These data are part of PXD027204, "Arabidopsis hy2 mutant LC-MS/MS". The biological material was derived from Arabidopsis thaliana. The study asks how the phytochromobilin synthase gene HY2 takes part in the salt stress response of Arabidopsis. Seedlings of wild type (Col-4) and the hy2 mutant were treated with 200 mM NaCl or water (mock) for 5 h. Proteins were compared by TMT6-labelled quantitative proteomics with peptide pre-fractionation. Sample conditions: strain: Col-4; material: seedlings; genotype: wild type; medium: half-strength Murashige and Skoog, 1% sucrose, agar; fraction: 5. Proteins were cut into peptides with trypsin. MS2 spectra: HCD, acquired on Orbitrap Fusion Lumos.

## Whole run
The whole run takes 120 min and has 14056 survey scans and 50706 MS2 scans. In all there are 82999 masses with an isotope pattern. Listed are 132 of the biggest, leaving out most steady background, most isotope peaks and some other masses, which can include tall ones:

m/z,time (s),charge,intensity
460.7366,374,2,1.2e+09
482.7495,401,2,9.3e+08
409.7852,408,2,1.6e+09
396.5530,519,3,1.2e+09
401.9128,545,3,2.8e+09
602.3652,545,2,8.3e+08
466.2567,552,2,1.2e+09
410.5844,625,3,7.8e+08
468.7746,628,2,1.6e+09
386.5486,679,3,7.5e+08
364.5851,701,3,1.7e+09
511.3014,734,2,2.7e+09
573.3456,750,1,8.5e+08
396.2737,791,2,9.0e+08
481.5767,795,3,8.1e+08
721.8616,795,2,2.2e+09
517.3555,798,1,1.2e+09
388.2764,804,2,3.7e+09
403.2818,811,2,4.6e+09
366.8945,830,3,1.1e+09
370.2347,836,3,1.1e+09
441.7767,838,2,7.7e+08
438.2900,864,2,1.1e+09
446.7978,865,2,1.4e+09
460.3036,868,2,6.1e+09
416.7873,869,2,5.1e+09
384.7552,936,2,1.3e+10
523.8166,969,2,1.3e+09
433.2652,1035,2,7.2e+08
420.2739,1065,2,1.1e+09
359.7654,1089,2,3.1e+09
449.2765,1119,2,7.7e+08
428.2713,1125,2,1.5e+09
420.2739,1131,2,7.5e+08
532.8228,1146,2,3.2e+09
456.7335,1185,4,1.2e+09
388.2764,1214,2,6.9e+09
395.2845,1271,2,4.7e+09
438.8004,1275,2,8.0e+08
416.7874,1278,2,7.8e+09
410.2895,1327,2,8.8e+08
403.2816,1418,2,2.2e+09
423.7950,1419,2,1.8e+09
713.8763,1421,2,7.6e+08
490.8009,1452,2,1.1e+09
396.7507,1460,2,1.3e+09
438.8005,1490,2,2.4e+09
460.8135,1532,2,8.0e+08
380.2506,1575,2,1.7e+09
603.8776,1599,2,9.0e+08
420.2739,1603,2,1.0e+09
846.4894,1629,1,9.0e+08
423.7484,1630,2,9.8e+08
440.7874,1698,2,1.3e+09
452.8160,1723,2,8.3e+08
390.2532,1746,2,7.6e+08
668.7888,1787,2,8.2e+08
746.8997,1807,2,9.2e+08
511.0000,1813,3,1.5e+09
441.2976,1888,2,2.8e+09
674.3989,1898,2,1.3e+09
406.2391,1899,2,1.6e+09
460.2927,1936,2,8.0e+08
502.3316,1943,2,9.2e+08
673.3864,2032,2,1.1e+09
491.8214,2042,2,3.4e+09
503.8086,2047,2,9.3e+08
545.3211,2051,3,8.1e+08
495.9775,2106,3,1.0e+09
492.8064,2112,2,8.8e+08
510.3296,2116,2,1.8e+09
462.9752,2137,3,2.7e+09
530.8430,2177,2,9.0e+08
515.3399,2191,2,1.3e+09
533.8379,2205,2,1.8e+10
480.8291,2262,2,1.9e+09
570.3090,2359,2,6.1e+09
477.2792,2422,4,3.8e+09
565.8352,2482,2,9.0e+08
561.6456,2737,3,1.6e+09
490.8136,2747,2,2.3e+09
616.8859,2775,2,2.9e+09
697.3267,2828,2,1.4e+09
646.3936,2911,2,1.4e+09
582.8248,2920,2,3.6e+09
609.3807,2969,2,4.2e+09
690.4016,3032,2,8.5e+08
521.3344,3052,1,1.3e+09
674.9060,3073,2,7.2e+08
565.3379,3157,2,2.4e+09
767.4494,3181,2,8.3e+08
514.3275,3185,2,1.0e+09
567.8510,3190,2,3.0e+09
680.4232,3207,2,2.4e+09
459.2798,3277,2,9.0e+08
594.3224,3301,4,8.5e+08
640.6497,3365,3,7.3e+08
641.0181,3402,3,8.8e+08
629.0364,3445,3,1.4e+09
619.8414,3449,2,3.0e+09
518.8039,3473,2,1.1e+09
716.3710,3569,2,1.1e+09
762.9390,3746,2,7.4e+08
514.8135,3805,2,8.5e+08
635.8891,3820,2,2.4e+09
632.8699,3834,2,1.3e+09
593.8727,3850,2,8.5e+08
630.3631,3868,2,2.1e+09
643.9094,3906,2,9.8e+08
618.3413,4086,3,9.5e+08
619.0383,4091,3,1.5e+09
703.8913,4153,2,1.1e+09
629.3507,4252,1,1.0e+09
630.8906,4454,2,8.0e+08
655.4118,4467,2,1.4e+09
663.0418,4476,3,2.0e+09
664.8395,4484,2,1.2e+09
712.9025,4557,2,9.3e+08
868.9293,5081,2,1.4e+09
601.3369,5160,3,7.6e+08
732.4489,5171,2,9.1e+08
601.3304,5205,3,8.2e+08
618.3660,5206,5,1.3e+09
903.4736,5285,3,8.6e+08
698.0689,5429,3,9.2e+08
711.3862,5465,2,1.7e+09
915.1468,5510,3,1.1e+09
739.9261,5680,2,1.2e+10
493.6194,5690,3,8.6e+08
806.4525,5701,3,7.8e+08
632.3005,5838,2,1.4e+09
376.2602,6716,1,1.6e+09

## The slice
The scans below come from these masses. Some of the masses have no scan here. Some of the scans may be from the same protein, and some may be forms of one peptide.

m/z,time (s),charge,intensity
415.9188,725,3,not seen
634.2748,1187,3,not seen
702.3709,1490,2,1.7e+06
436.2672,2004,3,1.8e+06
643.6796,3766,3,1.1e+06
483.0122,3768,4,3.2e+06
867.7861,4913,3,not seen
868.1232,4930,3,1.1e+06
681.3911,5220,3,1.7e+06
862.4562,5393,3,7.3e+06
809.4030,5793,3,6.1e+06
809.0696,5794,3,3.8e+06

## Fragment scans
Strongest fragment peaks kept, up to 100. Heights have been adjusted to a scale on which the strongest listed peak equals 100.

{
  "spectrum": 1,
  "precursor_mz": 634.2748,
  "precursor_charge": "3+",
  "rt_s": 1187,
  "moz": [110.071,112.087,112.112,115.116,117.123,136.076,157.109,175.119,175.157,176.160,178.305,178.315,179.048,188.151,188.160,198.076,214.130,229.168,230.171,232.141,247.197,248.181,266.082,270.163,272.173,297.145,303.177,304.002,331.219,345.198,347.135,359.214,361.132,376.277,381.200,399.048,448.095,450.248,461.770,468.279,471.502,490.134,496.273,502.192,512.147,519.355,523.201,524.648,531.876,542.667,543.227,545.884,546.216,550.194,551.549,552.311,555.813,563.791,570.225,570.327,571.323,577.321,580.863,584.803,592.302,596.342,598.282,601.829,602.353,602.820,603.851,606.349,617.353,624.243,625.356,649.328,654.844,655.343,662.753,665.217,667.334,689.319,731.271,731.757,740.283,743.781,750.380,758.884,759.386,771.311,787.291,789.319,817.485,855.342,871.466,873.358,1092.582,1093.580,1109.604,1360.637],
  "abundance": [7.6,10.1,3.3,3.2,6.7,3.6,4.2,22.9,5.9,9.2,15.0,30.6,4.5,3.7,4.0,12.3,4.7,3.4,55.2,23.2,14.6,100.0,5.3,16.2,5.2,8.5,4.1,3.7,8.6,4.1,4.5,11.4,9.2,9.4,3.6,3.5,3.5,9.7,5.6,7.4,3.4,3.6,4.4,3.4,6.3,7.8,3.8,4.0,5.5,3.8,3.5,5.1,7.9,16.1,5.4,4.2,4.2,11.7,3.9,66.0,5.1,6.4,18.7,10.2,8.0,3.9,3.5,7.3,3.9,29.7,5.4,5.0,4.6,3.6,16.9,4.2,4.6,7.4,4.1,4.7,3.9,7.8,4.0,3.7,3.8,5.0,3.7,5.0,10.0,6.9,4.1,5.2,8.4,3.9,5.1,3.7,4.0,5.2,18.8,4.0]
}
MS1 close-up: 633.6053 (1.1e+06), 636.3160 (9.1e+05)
What it could be: unknown

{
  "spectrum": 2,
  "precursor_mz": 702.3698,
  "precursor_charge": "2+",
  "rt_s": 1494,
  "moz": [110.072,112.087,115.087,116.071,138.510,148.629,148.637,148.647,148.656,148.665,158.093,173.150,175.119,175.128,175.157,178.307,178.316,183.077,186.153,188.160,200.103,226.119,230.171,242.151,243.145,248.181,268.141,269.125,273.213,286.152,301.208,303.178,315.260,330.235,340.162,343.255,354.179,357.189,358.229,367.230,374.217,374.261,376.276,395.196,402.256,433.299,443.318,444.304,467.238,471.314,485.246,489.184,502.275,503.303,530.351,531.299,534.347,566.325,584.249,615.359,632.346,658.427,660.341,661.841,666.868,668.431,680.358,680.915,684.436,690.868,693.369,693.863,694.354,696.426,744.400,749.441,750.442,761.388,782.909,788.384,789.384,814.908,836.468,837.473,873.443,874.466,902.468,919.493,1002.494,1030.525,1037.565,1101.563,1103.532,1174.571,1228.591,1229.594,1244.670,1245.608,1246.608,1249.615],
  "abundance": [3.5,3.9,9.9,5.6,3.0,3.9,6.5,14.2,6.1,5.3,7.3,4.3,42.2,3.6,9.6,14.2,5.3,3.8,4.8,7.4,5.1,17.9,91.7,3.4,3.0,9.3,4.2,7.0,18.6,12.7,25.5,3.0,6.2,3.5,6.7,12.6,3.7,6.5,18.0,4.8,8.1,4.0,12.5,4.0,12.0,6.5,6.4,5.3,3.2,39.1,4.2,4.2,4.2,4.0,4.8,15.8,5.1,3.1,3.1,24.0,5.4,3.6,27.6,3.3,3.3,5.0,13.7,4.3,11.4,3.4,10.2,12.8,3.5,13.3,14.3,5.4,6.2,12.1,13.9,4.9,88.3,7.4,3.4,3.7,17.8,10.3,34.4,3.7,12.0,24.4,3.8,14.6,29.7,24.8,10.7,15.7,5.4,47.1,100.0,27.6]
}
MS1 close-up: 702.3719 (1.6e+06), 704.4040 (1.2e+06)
What it could be:
1. [+229.1629]-ATEEEIQAQR (99%)
Fragment annotation: 230.171 whole tag | 789.384 b5 | 175.119 y1 | 902.468 b6 | 1103.532 y9 | 660.341 b4 | 301.208 b1 | 1030.525 b7 | 615.359 y5 | 273.213 a1 | 873.443 y7 | 531.299 b3 | 1101.563 b8 | 744.400 y6 | 693.863 prec-NH3 2+ | 286.152 y2-NH3 | 761.388 a5 | 1002.494 y8 | 402.256 b2 | 693.369 prec-H2O 2+ | 374.217 y3 | 158.093 y1-NH3 | 357.189 y3-NH3 | 632.346 a4 | 502.275 y4 | 485.246 y4-NH3 | 489.184 int TEEE | 374.261 a2 | 503.303 a3 | 112.087 R-NH3 immonium | 303.178 y2

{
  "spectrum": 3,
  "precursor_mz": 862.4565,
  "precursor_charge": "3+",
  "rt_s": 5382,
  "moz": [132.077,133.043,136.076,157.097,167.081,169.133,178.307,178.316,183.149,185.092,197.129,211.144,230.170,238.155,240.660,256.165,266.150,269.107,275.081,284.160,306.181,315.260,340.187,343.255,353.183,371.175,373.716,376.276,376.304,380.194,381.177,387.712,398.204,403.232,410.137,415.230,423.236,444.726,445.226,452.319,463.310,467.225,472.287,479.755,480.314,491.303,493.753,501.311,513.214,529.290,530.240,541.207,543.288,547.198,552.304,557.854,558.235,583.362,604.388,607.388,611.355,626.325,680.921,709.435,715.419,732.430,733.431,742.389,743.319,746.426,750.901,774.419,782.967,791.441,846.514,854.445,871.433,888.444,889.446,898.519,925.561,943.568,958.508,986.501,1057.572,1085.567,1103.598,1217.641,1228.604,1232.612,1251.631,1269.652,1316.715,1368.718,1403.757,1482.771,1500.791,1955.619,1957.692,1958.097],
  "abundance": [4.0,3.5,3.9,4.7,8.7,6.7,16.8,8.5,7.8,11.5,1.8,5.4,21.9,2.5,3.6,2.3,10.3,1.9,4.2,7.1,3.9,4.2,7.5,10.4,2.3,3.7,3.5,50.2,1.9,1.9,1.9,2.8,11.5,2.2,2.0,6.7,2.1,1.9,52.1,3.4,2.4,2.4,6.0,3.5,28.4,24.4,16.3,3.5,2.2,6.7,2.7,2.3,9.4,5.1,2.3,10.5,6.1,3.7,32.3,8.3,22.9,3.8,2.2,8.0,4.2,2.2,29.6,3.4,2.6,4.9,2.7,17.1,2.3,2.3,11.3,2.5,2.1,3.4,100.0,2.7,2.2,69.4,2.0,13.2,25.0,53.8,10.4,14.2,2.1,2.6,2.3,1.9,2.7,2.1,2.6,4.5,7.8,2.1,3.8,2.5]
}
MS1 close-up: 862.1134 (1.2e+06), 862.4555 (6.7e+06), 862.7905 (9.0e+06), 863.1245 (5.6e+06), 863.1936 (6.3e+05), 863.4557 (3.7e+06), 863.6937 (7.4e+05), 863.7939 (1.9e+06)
What it could be:
1. [+229.1629]-LHMYDPVPSVNC[+57.0215]PLELDK[+229.1629] (99%)
Fragment annotation: 889.446 b5 | 943.568 y6 | 1085.567 b7 | 445.226 b5 2+ | 376.276 y1 | 604.388 y3 | 733.431 y4 | 480.314 b2 | 1057.572 a7 | 491.303 y2 | 611.355 b3 | 230.170 whole tag | 774.419 b4 | 493.753 b6 2+ | 1217.641 y8 | 986.501 b6 | 398.204 int PSVN | 185.092 int PS | 846.514 y5 | 343.255 b1 | 1103.598 y7 | 266.150 int VPS-H2O | 543.288 b7 2+ | 167.081 int PS-H2O | 1500.791 y11 | 183.149 int PL-CO | 340.187 int PLE | 284.160 int VPS | 169.133 int PV-CO | 558.235 int PSVNC[+57.0215] | 472.287 y6 2+ | 211.144 int PL | 547.198 int HMYD | 746.426 a4 | 157.097 int PS-CO | 1482.771 b11 | 315.260 a1 | 275.081 int NC[+57.0215] | 715.419 y4-H2O | 306.181 b3 2+ | 136.076 Y immonium | 626.325 b9-H2O 2+ | 583.362 a3 | 371.175 int C[+57.0215]PL | 240.660 b2 2+ | 133.043 C(cam) immonium | 452.319 a2 | 742.389 y11-NH3 2+ | 387.712 b4 2+ | 1316.715 y9 | 750.901 y11 2+ | 552.304 y7 2+ | 1251.631 b9-H2O | 925.561 y6-H2O | 1368.718 b10 | 871.433 b5-H2O | 958.508 a6 | 410.137 int MYD | 1269.652 b9 | 269.107 int HM | 197.129 int PV

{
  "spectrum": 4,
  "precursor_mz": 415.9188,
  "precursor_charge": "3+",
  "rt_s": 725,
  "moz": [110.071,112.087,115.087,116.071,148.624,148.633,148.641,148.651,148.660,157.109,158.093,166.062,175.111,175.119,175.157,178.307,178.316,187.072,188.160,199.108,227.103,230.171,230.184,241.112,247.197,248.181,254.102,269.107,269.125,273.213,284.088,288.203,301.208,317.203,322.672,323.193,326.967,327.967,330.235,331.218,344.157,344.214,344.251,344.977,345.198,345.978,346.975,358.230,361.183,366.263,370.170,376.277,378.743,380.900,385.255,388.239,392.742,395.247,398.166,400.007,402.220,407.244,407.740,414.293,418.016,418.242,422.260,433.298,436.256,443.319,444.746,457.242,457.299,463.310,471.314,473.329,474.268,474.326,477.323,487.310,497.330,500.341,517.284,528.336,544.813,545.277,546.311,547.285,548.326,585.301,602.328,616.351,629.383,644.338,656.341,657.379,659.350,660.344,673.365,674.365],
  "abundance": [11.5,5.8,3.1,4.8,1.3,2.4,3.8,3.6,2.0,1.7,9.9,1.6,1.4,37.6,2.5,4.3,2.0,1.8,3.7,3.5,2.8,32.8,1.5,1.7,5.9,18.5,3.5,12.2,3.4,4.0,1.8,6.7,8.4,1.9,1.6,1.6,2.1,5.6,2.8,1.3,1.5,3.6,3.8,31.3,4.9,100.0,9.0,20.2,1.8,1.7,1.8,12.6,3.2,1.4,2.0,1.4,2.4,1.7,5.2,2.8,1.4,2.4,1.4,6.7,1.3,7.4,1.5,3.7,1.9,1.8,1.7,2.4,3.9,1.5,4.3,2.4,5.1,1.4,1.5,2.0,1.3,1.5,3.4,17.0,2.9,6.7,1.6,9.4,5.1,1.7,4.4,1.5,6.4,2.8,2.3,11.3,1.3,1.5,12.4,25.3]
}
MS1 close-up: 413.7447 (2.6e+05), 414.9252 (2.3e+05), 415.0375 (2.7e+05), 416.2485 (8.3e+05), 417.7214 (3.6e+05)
What it could be: no reliable match

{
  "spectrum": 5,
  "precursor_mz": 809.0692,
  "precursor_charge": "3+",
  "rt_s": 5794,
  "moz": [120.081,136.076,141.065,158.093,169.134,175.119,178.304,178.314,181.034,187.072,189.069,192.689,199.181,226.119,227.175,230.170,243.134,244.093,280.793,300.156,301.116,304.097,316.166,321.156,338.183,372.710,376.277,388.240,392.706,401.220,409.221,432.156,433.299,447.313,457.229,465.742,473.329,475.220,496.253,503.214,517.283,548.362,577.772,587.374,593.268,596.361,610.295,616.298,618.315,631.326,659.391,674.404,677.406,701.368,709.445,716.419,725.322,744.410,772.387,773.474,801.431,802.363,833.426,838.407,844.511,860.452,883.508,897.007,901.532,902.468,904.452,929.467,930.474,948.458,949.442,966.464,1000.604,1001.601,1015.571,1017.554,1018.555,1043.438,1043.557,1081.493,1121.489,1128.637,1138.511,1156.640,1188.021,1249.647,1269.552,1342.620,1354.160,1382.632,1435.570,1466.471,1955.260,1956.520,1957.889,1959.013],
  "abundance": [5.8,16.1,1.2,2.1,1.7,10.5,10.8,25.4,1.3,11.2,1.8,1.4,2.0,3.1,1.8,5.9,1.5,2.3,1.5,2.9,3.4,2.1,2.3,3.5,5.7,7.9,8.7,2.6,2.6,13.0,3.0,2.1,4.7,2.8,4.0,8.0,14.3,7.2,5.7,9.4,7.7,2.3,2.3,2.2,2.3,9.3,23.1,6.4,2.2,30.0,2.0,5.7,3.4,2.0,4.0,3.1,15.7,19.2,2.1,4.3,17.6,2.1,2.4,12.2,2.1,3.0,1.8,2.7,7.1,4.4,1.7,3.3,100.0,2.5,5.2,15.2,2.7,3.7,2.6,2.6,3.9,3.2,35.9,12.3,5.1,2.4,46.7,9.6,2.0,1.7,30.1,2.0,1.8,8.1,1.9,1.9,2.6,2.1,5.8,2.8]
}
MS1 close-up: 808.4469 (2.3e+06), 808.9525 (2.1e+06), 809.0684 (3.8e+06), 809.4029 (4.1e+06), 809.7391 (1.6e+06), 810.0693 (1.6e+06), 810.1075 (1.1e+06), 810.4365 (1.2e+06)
What it could be:
1. [+229.1629]-SAENLGELLMGDQIDNSAYR (99%)
Fragment annotation: 930.474 b7 | 1138.511 y10 | 1043.557 b8 | 1269.552 y11 | 631.326 b4 | 610.295 y5 | 744.410 b5 | 801.431 b6 | 136.076 Y immonium | 725.322 y6 | 966.464 y8 | 1081.493 y9 | 838.407 y7 | 187.072 int GE | 175.119 y1 | 1156.640 b9 | 1382.632 y12 | 517.283 b3 | 475.220 y8-NH3 2+ | 230.170 whole tag | 496.253 y4 | 338.183 y2 | 949.442 y8-NH3 | 1121.489 y10-NH3 | 321.156 y2-NH3 | 301.116 int GDQ | 716.419 a5 | 409.221 y3 | 300.156 int LGE | 388.240 b2 | 948.458 y8-H2O | 244.093 int EN | 593.268 y5-NH3 | 304.097 int MGD | 432.156 int MGDQ | 158.093 y1-NH3 | 199.181 int LL-CO | 189.069 int MG | 227.175 int LL | 243.134 int EL

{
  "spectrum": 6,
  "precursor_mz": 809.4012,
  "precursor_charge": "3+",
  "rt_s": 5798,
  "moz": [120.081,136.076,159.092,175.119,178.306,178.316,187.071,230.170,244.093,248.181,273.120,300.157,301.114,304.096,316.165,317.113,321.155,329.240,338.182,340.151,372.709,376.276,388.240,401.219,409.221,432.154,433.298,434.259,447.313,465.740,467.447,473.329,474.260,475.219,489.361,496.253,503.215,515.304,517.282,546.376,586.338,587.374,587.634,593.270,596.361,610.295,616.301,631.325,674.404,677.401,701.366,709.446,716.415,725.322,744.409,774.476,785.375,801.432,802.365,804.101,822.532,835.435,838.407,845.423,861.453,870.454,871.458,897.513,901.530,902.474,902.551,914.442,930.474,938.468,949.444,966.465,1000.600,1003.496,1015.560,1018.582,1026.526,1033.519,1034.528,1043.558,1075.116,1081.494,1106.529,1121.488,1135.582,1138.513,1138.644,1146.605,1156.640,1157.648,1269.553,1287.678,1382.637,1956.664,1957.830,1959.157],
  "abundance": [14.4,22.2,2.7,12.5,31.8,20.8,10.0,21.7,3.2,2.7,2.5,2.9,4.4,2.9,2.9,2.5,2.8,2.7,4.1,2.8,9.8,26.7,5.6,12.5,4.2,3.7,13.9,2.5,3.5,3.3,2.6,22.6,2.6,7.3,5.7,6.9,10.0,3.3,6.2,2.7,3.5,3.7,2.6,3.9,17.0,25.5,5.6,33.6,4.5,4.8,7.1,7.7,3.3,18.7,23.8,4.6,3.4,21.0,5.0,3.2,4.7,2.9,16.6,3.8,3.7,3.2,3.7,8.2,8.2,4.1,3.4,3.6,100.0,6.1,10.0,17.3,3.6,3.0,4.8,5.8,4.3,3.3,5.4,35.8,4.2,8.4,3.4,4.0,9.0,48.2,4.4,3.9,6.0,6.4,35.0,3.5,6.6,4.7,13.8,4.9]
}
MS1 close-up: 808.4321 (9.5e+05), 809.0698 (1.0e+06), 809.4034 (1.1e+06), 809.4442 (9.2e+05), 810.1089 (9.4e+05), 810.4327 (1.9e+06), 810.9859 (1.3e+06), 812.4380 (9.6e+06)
What it could be:
1. [+229.1629]-SAENLGELLMGDQIDNSAYR selected as M+1 (99%)
Fragment annotation: 930.474 b7 | 1138.513 y10 | 1043.558 b8 | 1269.553 y11 | 631.325 b4 | 610.295 y5 | 744.409 b5 | 136.076 Y immonium | 230.170 whole tag | 801.432 b6 | 725.322 y6 | 966.465 y8 | 838.407 y7 | 175.119 y1 | 187.071 int GE | 949.444 y8-NH3 | 1081.494 y9 | 475.219 y8-NH3 2+ | 496.253 y4 | 1382.637 y12 | 1157.648 b9 isotope | 517.282 b3 | 1156.640 b9 | 388.240 b2 | 1015.560 a8 | 301.114 int GDQ | 1026.526 b8-NH3 | 409.221 y3 | 902.474 a7 | 338.182 y2 | 1121.488 y10-NH3 | 593.270 y5-NH3 | 432.154 int MGDQ | 1287.678 b10 | 716.415 a5 | 244.093 int EN | 300.157 int LGE | 304.096 int MGD | 321.155 y2-NH3 | 273.120 int NSA

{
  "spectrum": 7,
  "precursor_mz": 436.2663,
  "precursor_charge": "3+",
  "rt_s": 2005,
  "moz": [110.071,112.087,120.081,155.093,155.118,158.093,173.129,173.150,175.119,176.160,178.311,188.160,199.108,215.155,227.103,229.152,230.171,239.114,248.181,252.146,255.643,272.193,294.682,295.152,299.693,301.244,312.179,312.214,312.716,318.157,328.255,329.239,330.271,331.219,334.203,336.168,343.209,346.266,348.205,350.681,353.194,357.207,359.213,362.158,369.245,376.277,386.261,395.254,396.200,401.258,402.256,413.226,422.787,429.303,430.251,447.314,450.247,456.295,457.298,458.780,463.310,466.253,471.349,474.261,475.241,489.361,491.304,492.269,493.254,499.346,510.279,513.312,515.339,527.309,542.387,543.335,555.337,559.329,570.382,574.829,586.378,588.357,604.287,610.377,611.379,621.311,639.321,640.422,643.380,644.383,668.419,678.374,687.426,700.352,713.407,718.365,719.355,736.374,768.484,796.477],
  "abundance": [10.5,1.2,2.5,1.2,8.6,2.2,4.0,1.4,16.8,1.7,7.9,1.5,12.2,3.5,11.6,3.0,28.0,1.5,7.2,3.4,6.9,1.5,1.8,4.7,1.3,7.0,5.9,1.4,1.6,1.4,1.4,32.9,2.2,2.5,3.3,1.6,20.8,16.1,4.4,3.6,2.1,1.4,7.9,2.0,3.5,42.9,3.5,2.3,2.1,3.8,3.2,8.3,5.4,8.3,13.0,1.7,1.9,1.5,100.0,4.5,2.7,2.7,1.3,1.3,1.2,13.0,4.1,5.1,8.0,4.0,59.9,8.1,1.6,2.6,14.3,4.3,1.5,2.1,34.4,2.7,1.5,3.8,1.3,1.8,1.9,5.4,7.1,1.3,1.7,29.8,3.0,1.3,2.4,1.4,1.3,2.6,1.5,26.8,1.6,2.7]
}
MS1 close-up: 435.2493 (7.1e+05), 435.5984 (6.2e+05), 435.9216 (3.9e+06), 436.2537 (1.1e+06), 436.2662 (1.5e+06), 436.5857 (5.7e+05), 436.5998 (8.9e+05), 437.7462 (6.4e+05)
What it could be: not identified
Seems to contain ions of: [+229.1629]-VQIPEPTHR (3+), giving 175.119 y1 | 312.179 y2 | 413.226 y3 | 457.298 b2 | 510.279 y4 | 570.382 b3 | 639.321 y5 | 736.374 y6 | 796.477 b5

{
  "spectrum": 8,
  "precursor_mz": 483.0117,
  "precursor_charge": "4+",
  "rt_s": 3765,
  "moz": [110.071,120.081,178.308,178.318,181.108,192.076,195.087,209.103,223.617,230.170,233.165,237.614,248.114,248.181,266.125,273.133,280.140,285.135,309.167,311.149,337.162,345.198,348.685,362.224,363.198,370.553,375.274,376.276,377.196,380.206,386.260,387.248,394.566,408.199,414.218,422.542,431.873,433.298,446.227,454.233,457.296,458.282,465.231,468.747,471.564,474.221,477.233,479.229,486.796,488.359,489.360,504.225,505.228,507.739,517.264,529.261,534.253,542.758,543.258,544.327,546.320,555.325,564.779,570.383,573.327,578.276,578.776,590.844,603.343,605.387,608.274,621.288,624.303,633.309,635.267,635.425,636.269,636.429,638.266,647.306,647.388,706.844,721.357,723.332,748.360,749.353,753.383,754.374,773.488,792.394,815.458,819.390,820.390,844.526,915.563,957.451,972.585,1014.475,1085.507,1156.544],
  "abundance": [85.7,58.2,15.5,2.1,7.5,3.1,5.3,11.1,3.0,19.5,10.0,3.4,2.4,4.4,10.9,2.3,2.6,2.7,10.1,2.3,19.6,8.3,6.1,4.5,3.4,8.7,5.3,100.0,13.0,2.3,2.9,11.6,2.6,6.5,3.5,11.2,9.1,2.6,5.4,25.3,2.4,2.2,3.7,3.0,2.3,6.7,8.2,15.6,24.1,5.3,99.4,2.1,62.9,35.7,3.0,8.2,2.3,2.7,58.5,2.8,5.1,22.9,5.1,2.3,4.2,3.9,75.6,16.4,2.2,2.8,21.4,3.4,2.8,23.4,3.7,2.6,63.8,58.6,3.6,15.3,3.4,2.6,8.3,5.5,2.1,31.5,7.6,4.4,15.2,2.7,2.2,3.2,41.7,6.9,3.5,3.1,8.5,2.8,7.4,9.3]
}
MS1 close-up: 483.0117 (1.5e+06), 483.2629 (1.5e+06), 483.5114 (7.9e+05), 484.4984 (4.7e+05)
What it could be:
1. [+229.1629]-DC[+57.0215]MIAHGAAHFLK[+229.1629] (99%)
Fragment annotation: 376.276 y1 | 489.360 y2 | 110.071 H immonium | 578.776 b9 2+ | 636.269 b3 | 505.228 b2 | 636.429 y3 | 543.258 b8 2+ | 120.081 F immonium | 820.390 b5 | 507.739 b7 2+ | 749.353 b4 | 486.796 y7 2+ | 555.325 y8 2+ | 608.274 a3 | 337.162 int AHGA | 230.170 whole tag | 590.844 y9 2+ | 479.229 b6 2+ | 647.306 b10 2+ | 773.488 y4 | 387.248 y4 2+ | 209.103 int AH | 266.125 int AHG | 1156.544 b9 | 431.873 b10 3+ | 370.553 y8 3+ | 972.585 y7 | 345.198 b1 | 721.357 a4 | 477.233 a2 | 181.108 int AH-CO | 1085.507 b8 | 844.526 y5 | 195.087 int HG | 915.563 y6 | 647.388 y10 2+ | 957.451 b6 | 1014.475 b7 | 792.394 a5 | 285.135 int HF | 280.140 int AAH | 534.253 b8-H2O 2+ | 458.282 y6 2+

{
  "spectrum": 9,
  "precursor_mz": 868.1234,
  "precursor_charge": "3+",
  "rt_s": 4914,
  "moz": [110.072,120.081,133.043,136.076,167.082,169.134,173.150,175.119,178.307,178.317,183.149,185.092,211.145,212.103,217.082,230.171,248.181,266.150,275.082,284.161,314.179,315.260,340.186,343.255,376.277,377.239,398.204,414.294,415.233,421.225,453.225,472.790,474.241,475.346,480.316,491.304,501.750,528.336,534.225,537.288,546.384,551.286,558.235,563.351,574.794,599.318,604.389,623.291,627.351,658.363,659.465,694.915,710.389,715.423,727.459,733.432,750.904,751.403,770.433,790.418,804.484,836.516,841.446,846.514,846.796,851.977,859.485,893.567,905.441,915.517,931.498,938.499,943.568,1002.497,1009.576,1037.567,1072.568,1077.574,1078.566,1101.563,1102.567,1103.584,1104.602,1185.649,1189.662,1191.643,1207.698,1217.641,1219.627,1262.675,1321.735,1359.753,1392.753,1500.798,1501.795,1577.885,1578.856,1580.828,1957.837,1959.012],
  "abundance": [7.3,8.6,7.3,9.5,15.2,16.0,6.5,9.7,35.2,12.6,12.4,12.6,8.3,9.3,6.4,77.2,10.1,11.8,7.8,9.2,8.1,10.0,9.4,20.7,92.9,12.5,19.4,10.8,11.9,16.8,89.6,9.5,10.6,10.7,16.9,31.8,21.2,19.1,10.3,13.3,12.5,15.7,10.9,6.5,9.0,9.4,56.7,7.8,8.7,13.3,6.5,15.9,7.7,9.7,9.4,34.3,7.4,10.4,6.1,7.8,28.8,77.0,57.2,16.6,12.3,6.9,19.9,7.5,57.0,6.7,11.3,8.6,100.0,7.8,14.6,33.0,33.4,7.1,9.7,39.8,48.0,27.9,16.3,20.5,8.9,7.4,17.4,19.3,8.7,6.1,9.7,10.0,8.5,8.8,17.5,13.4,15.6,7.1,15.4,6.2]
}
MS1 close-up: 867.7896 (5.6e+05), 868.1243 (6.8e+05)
What it could be:
1. [+229.1629]-LHM[+15.9949]YDPVPSVNC[+57.0215]PLELDK[+229.1629] selected as M+1 (99%)
Fragment annotation: 943.568 y6 | 376.277 y1 | 453.225 b5 2+ | 230.171 whole tag | 841.446 b5-CH4SO | 905.441 b5 | 604.389 y3 | 1102.567 b7 isotope | 1101.563 b7 | 733.432 y4 | 1037.567 b7-CH4SO | 491.304 y2 | 501.750 b6 2+ | 343.255 b1 | 398.204 int PSVN | 1217.641 y8 | 1501.795 y11 isotope | 480.316 b2 | 846.514 y5 | 551.286 b7 2+ | 266.150 int VPS-H2O | 558.235 int PSVNC[+57.0215] | 751.403 y11 2+ isotope | 315.260 a1 | 715.423 y4-H2O | 136.076 Y immonium | 340.186 int PLE | 284.161 int VPS | 1500.798 y11 | 627.351 b3 | 938.499 b6-CH4SO | 314.179 b3 2+ | 790.418 b4 | 1002.497 b6 | 750.904 y11 2+ | 133.043 C(cam) immonium | 110.072 H immonium | 563.351 b3-CH4SO

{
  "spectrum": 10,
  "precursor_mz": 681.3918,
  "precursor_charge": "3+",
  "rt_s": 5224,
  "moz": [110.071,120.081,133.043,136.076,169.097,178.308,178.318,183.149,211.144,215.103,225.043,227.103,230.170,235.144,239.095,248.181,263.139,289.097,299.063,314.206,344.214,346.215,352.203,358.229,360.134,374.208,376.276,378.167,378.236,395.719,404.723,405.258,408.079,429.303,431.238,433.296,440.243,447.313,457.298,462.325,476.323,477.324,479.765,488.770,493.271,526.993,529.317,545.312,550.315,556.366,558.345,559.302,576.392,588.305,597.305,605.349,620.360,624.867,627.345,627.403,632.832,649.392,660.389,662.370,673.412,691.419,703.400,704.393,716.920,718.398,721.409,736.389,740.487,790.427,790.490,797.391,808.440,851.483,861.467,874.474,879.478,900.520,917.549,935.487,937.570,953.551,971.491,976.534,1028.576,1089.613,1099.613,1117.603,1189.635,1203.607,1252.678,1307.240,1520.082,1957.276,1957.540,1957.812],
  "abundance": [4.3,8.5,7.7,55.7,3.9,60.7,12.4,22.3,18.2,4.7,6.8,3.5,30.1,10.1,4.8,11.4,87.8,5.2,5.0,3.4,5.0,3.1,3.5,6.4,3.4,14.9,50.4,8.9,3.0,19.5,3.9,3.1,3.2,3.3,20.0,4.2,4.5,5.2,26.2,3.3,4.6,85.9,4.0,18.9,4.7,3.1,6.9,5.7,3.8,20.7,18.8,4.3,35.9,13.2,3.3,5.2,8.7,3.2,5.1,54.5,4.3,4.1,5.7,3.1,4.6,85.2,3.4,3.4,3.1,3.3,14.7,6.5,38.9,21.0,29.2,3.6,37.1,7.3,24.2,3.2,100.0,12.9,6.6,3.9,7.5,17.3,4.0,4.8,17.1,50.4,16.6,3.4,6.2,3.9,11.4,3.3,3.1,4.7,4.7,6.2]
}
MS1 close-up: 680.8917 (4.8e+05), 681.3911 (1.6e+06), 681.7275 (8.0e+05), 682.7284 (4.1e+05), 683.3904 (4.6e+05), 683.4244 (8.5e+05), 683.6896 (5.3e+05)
What it could be:
1. [+229.1629]-NLTYSAPLYVDVTK[+229.1629] (99%)
Fragment annotation: 879.478 b6 | 263.139 int YV | 477.324 y2 | 691.419 y4 | 136.076 Y immonium | 376.276 y1 | 1089.613 b8 | 808.440 b5 | 576.392 y3 | 230.170 whole tag | 790.490 y5 | 457.298 b2 | 861.467 b6-H2O | 183.149 int PL-CO | 790.427 b5-H2O | 558.345 b3 | 211.144 int PL | 953.551 y6 | 374.208 int PLY | 721.409 b4 | 588.305 int PLYVD | 1252.678 b9 | 235.144 int YV-CO | 378.167 int YVD | 851.483 a6 | 344.214 b1 | 976.534 b7 | 215.103 int VD | 673.412 y4-H2O | 169.097 int AP | 703.400 b4-H2O | 429.303 a2 | 346.215 y4 2+

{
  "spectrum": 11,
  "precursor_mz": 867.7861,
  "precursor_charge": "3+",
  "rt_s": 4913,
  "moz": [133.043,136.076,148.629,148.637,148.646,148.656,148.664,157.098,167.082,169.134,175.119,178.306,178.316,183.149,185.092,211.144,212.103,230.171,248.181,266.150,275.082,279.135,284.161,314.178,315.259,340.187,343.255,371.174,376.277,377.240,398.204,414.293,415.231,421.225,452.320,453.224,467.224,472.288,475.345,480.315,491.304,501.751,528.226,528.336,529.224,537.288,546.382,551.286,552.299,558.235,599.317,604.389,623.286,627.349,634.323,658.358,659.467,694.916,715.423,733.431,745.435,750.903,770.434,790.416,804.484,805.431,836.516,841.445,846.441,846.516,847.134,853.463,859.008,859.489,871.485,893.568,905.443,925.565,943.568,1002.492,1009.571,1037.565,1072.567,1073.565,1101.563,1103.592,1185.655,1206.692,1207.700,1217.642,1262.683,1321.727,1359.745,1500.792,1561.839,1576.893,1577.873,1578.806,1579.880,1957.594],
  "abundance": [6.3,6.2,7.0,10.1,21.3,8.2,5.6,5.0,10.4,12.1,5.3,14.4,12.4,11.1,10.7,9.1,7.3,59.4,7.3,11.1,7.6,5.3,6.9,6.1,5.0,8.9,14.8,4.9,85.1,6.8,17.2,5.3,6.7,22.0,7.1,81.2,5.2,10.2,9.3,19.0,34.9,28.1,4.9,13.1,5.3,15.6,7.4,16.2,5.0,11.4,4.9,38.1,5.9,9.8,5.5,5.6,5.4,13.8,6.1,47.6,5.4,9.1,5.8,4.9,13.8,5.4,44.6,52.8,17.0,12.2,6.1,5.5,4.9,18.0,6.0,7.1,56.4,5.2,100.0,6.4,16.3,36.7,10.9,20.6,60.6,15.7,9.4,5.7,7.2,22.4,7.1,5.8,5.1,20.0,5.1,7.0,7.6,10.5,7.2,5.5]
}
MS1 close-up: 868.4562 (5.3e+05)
Against scan 3, this peptide measures about 15.99 Da heavier. Shared peaks include that scan's y5, y6, y6 2+, y7, y7 2+, y8, y11 and y11 2+. Shifted by that mass, divided by the ion's charge: scan 3's b3 to 627.349, b3 2+ to 314.178, b4 to 790.416, b5 to 905.443, b5 2+ to 453.224.
What it could be:
1. [+229.1629]-LHM[+15.9949]YDPVPSVNC[+57.0215]PLELDK[+229.1629] (99%)
Fragment annotation: 943.568 y6 | 376.277 y1 | 453.224 b5 2+ | 1101.563 b7 | 230.171 whole tag | 905.443 b5 | 841.445 b5-CH4SO | 733.431 y4 | 604.389 y3 | 1037.565 b7-CH4SO | 491.304 y2 | 501.751 b6 2+ | 1217.642 y8 | 1073.565 a7 | 1500.792 y11 | 480.315 b2 | 398.204 int PSVN | 551.286 b7 2+ | 1103.592 y7 | 343.255 b1 | 846.516 y5 | 558.235 int PSVNC[+57.0215] | 266.150 int VPS-H2O | 183.149 int PL-CO | 185.092 int PS | 167.082 int PS-H2O | 472.288 y6 2+ | 627.349 b3 | 750.903 y11 2+ | 211.144 int PL | 340.187 int PLE | 275.082 int NC[+57.0215] | 452.320 a2 | 284.161 int VPS | 1002.492 b6 | 133.043 C(cam) immonium | 136.076 Y immonium | 314.178 b3 2+ | 715.423 y4-H2O | 634.323 b9-H2O 2+ | 925.565 y6-H2O | 552.299 y7 2+ | 315.259 a1 | 157.098 int PS-CO | 371.174 int C[+57.0215]PL | 790.416 b4
Likely interfering peptide: [+229.1629]-LANPTDAYLGIK[+229.1629] (2+), giving 414.293 b2 | 528.336 b3 | 546.382 y3 | 659.467 y4 | 893.568 y6 | 1206.692 y9

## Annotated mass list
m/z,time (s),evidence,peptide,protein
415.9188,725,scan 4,unknown,-
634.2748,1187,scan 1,unknown,-
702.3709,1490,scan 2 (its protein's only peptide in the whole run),[+229.1629]-ATEEEIQAQR,hypothetical protein (A0A7G2F8C9) (rests on one peptide)
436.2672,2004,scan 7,unknown,-
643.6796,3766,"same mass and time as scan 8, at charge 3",[+229.1629]-DC[+57.0215]MIAHGAAHFLK[+229.1629],NRPB2
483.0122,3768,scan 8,[+229.1629]-DC[+57.0215]MIAHGAAHFLK[+229.1629],NRPB2
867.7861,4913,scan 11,[+229.1629]-LHM[+15.9949]YDPVPSVNC[+57.0215]PLELDK[+229.1629],TMN12
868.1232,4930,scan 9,[+229.1629]-LHM[+15.9949]YDPVPSVNC[+57.0215]PLELDK[+229.1629] selected as M+1,TMN12
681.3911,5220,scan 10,[+229.1629]-NLTYSAPLYVDVTK[+229.1629],NRPB2
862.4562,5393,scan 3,[+229.1629]-LHMYDPVPSVNC[+57.0215]PLELDK[+229.1629],TMN12
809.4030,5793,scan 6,[+229.1629]-SAENLGELLMGDQIDNSAYR selected as M+1,TMN12
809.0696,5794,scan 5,[+229.1629]-SAENLGELLMGDQIDNSAYR,TMN12

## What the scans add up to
- Scans 3, 5, 6, 9 and 11: 2 peptides of Transmembrane 9 superfamily member 12 (TMN12, F4JRE0). These scans cover residues 70-89 and 227-244 of its 652 residues.
- Scans 8 and 10: 2 peptides of DNA-directed RNA polymerase II subunit 2 (NRPB2, P38420). These scans cover residues 119-132 and 1097-1109 of its 1188 residues.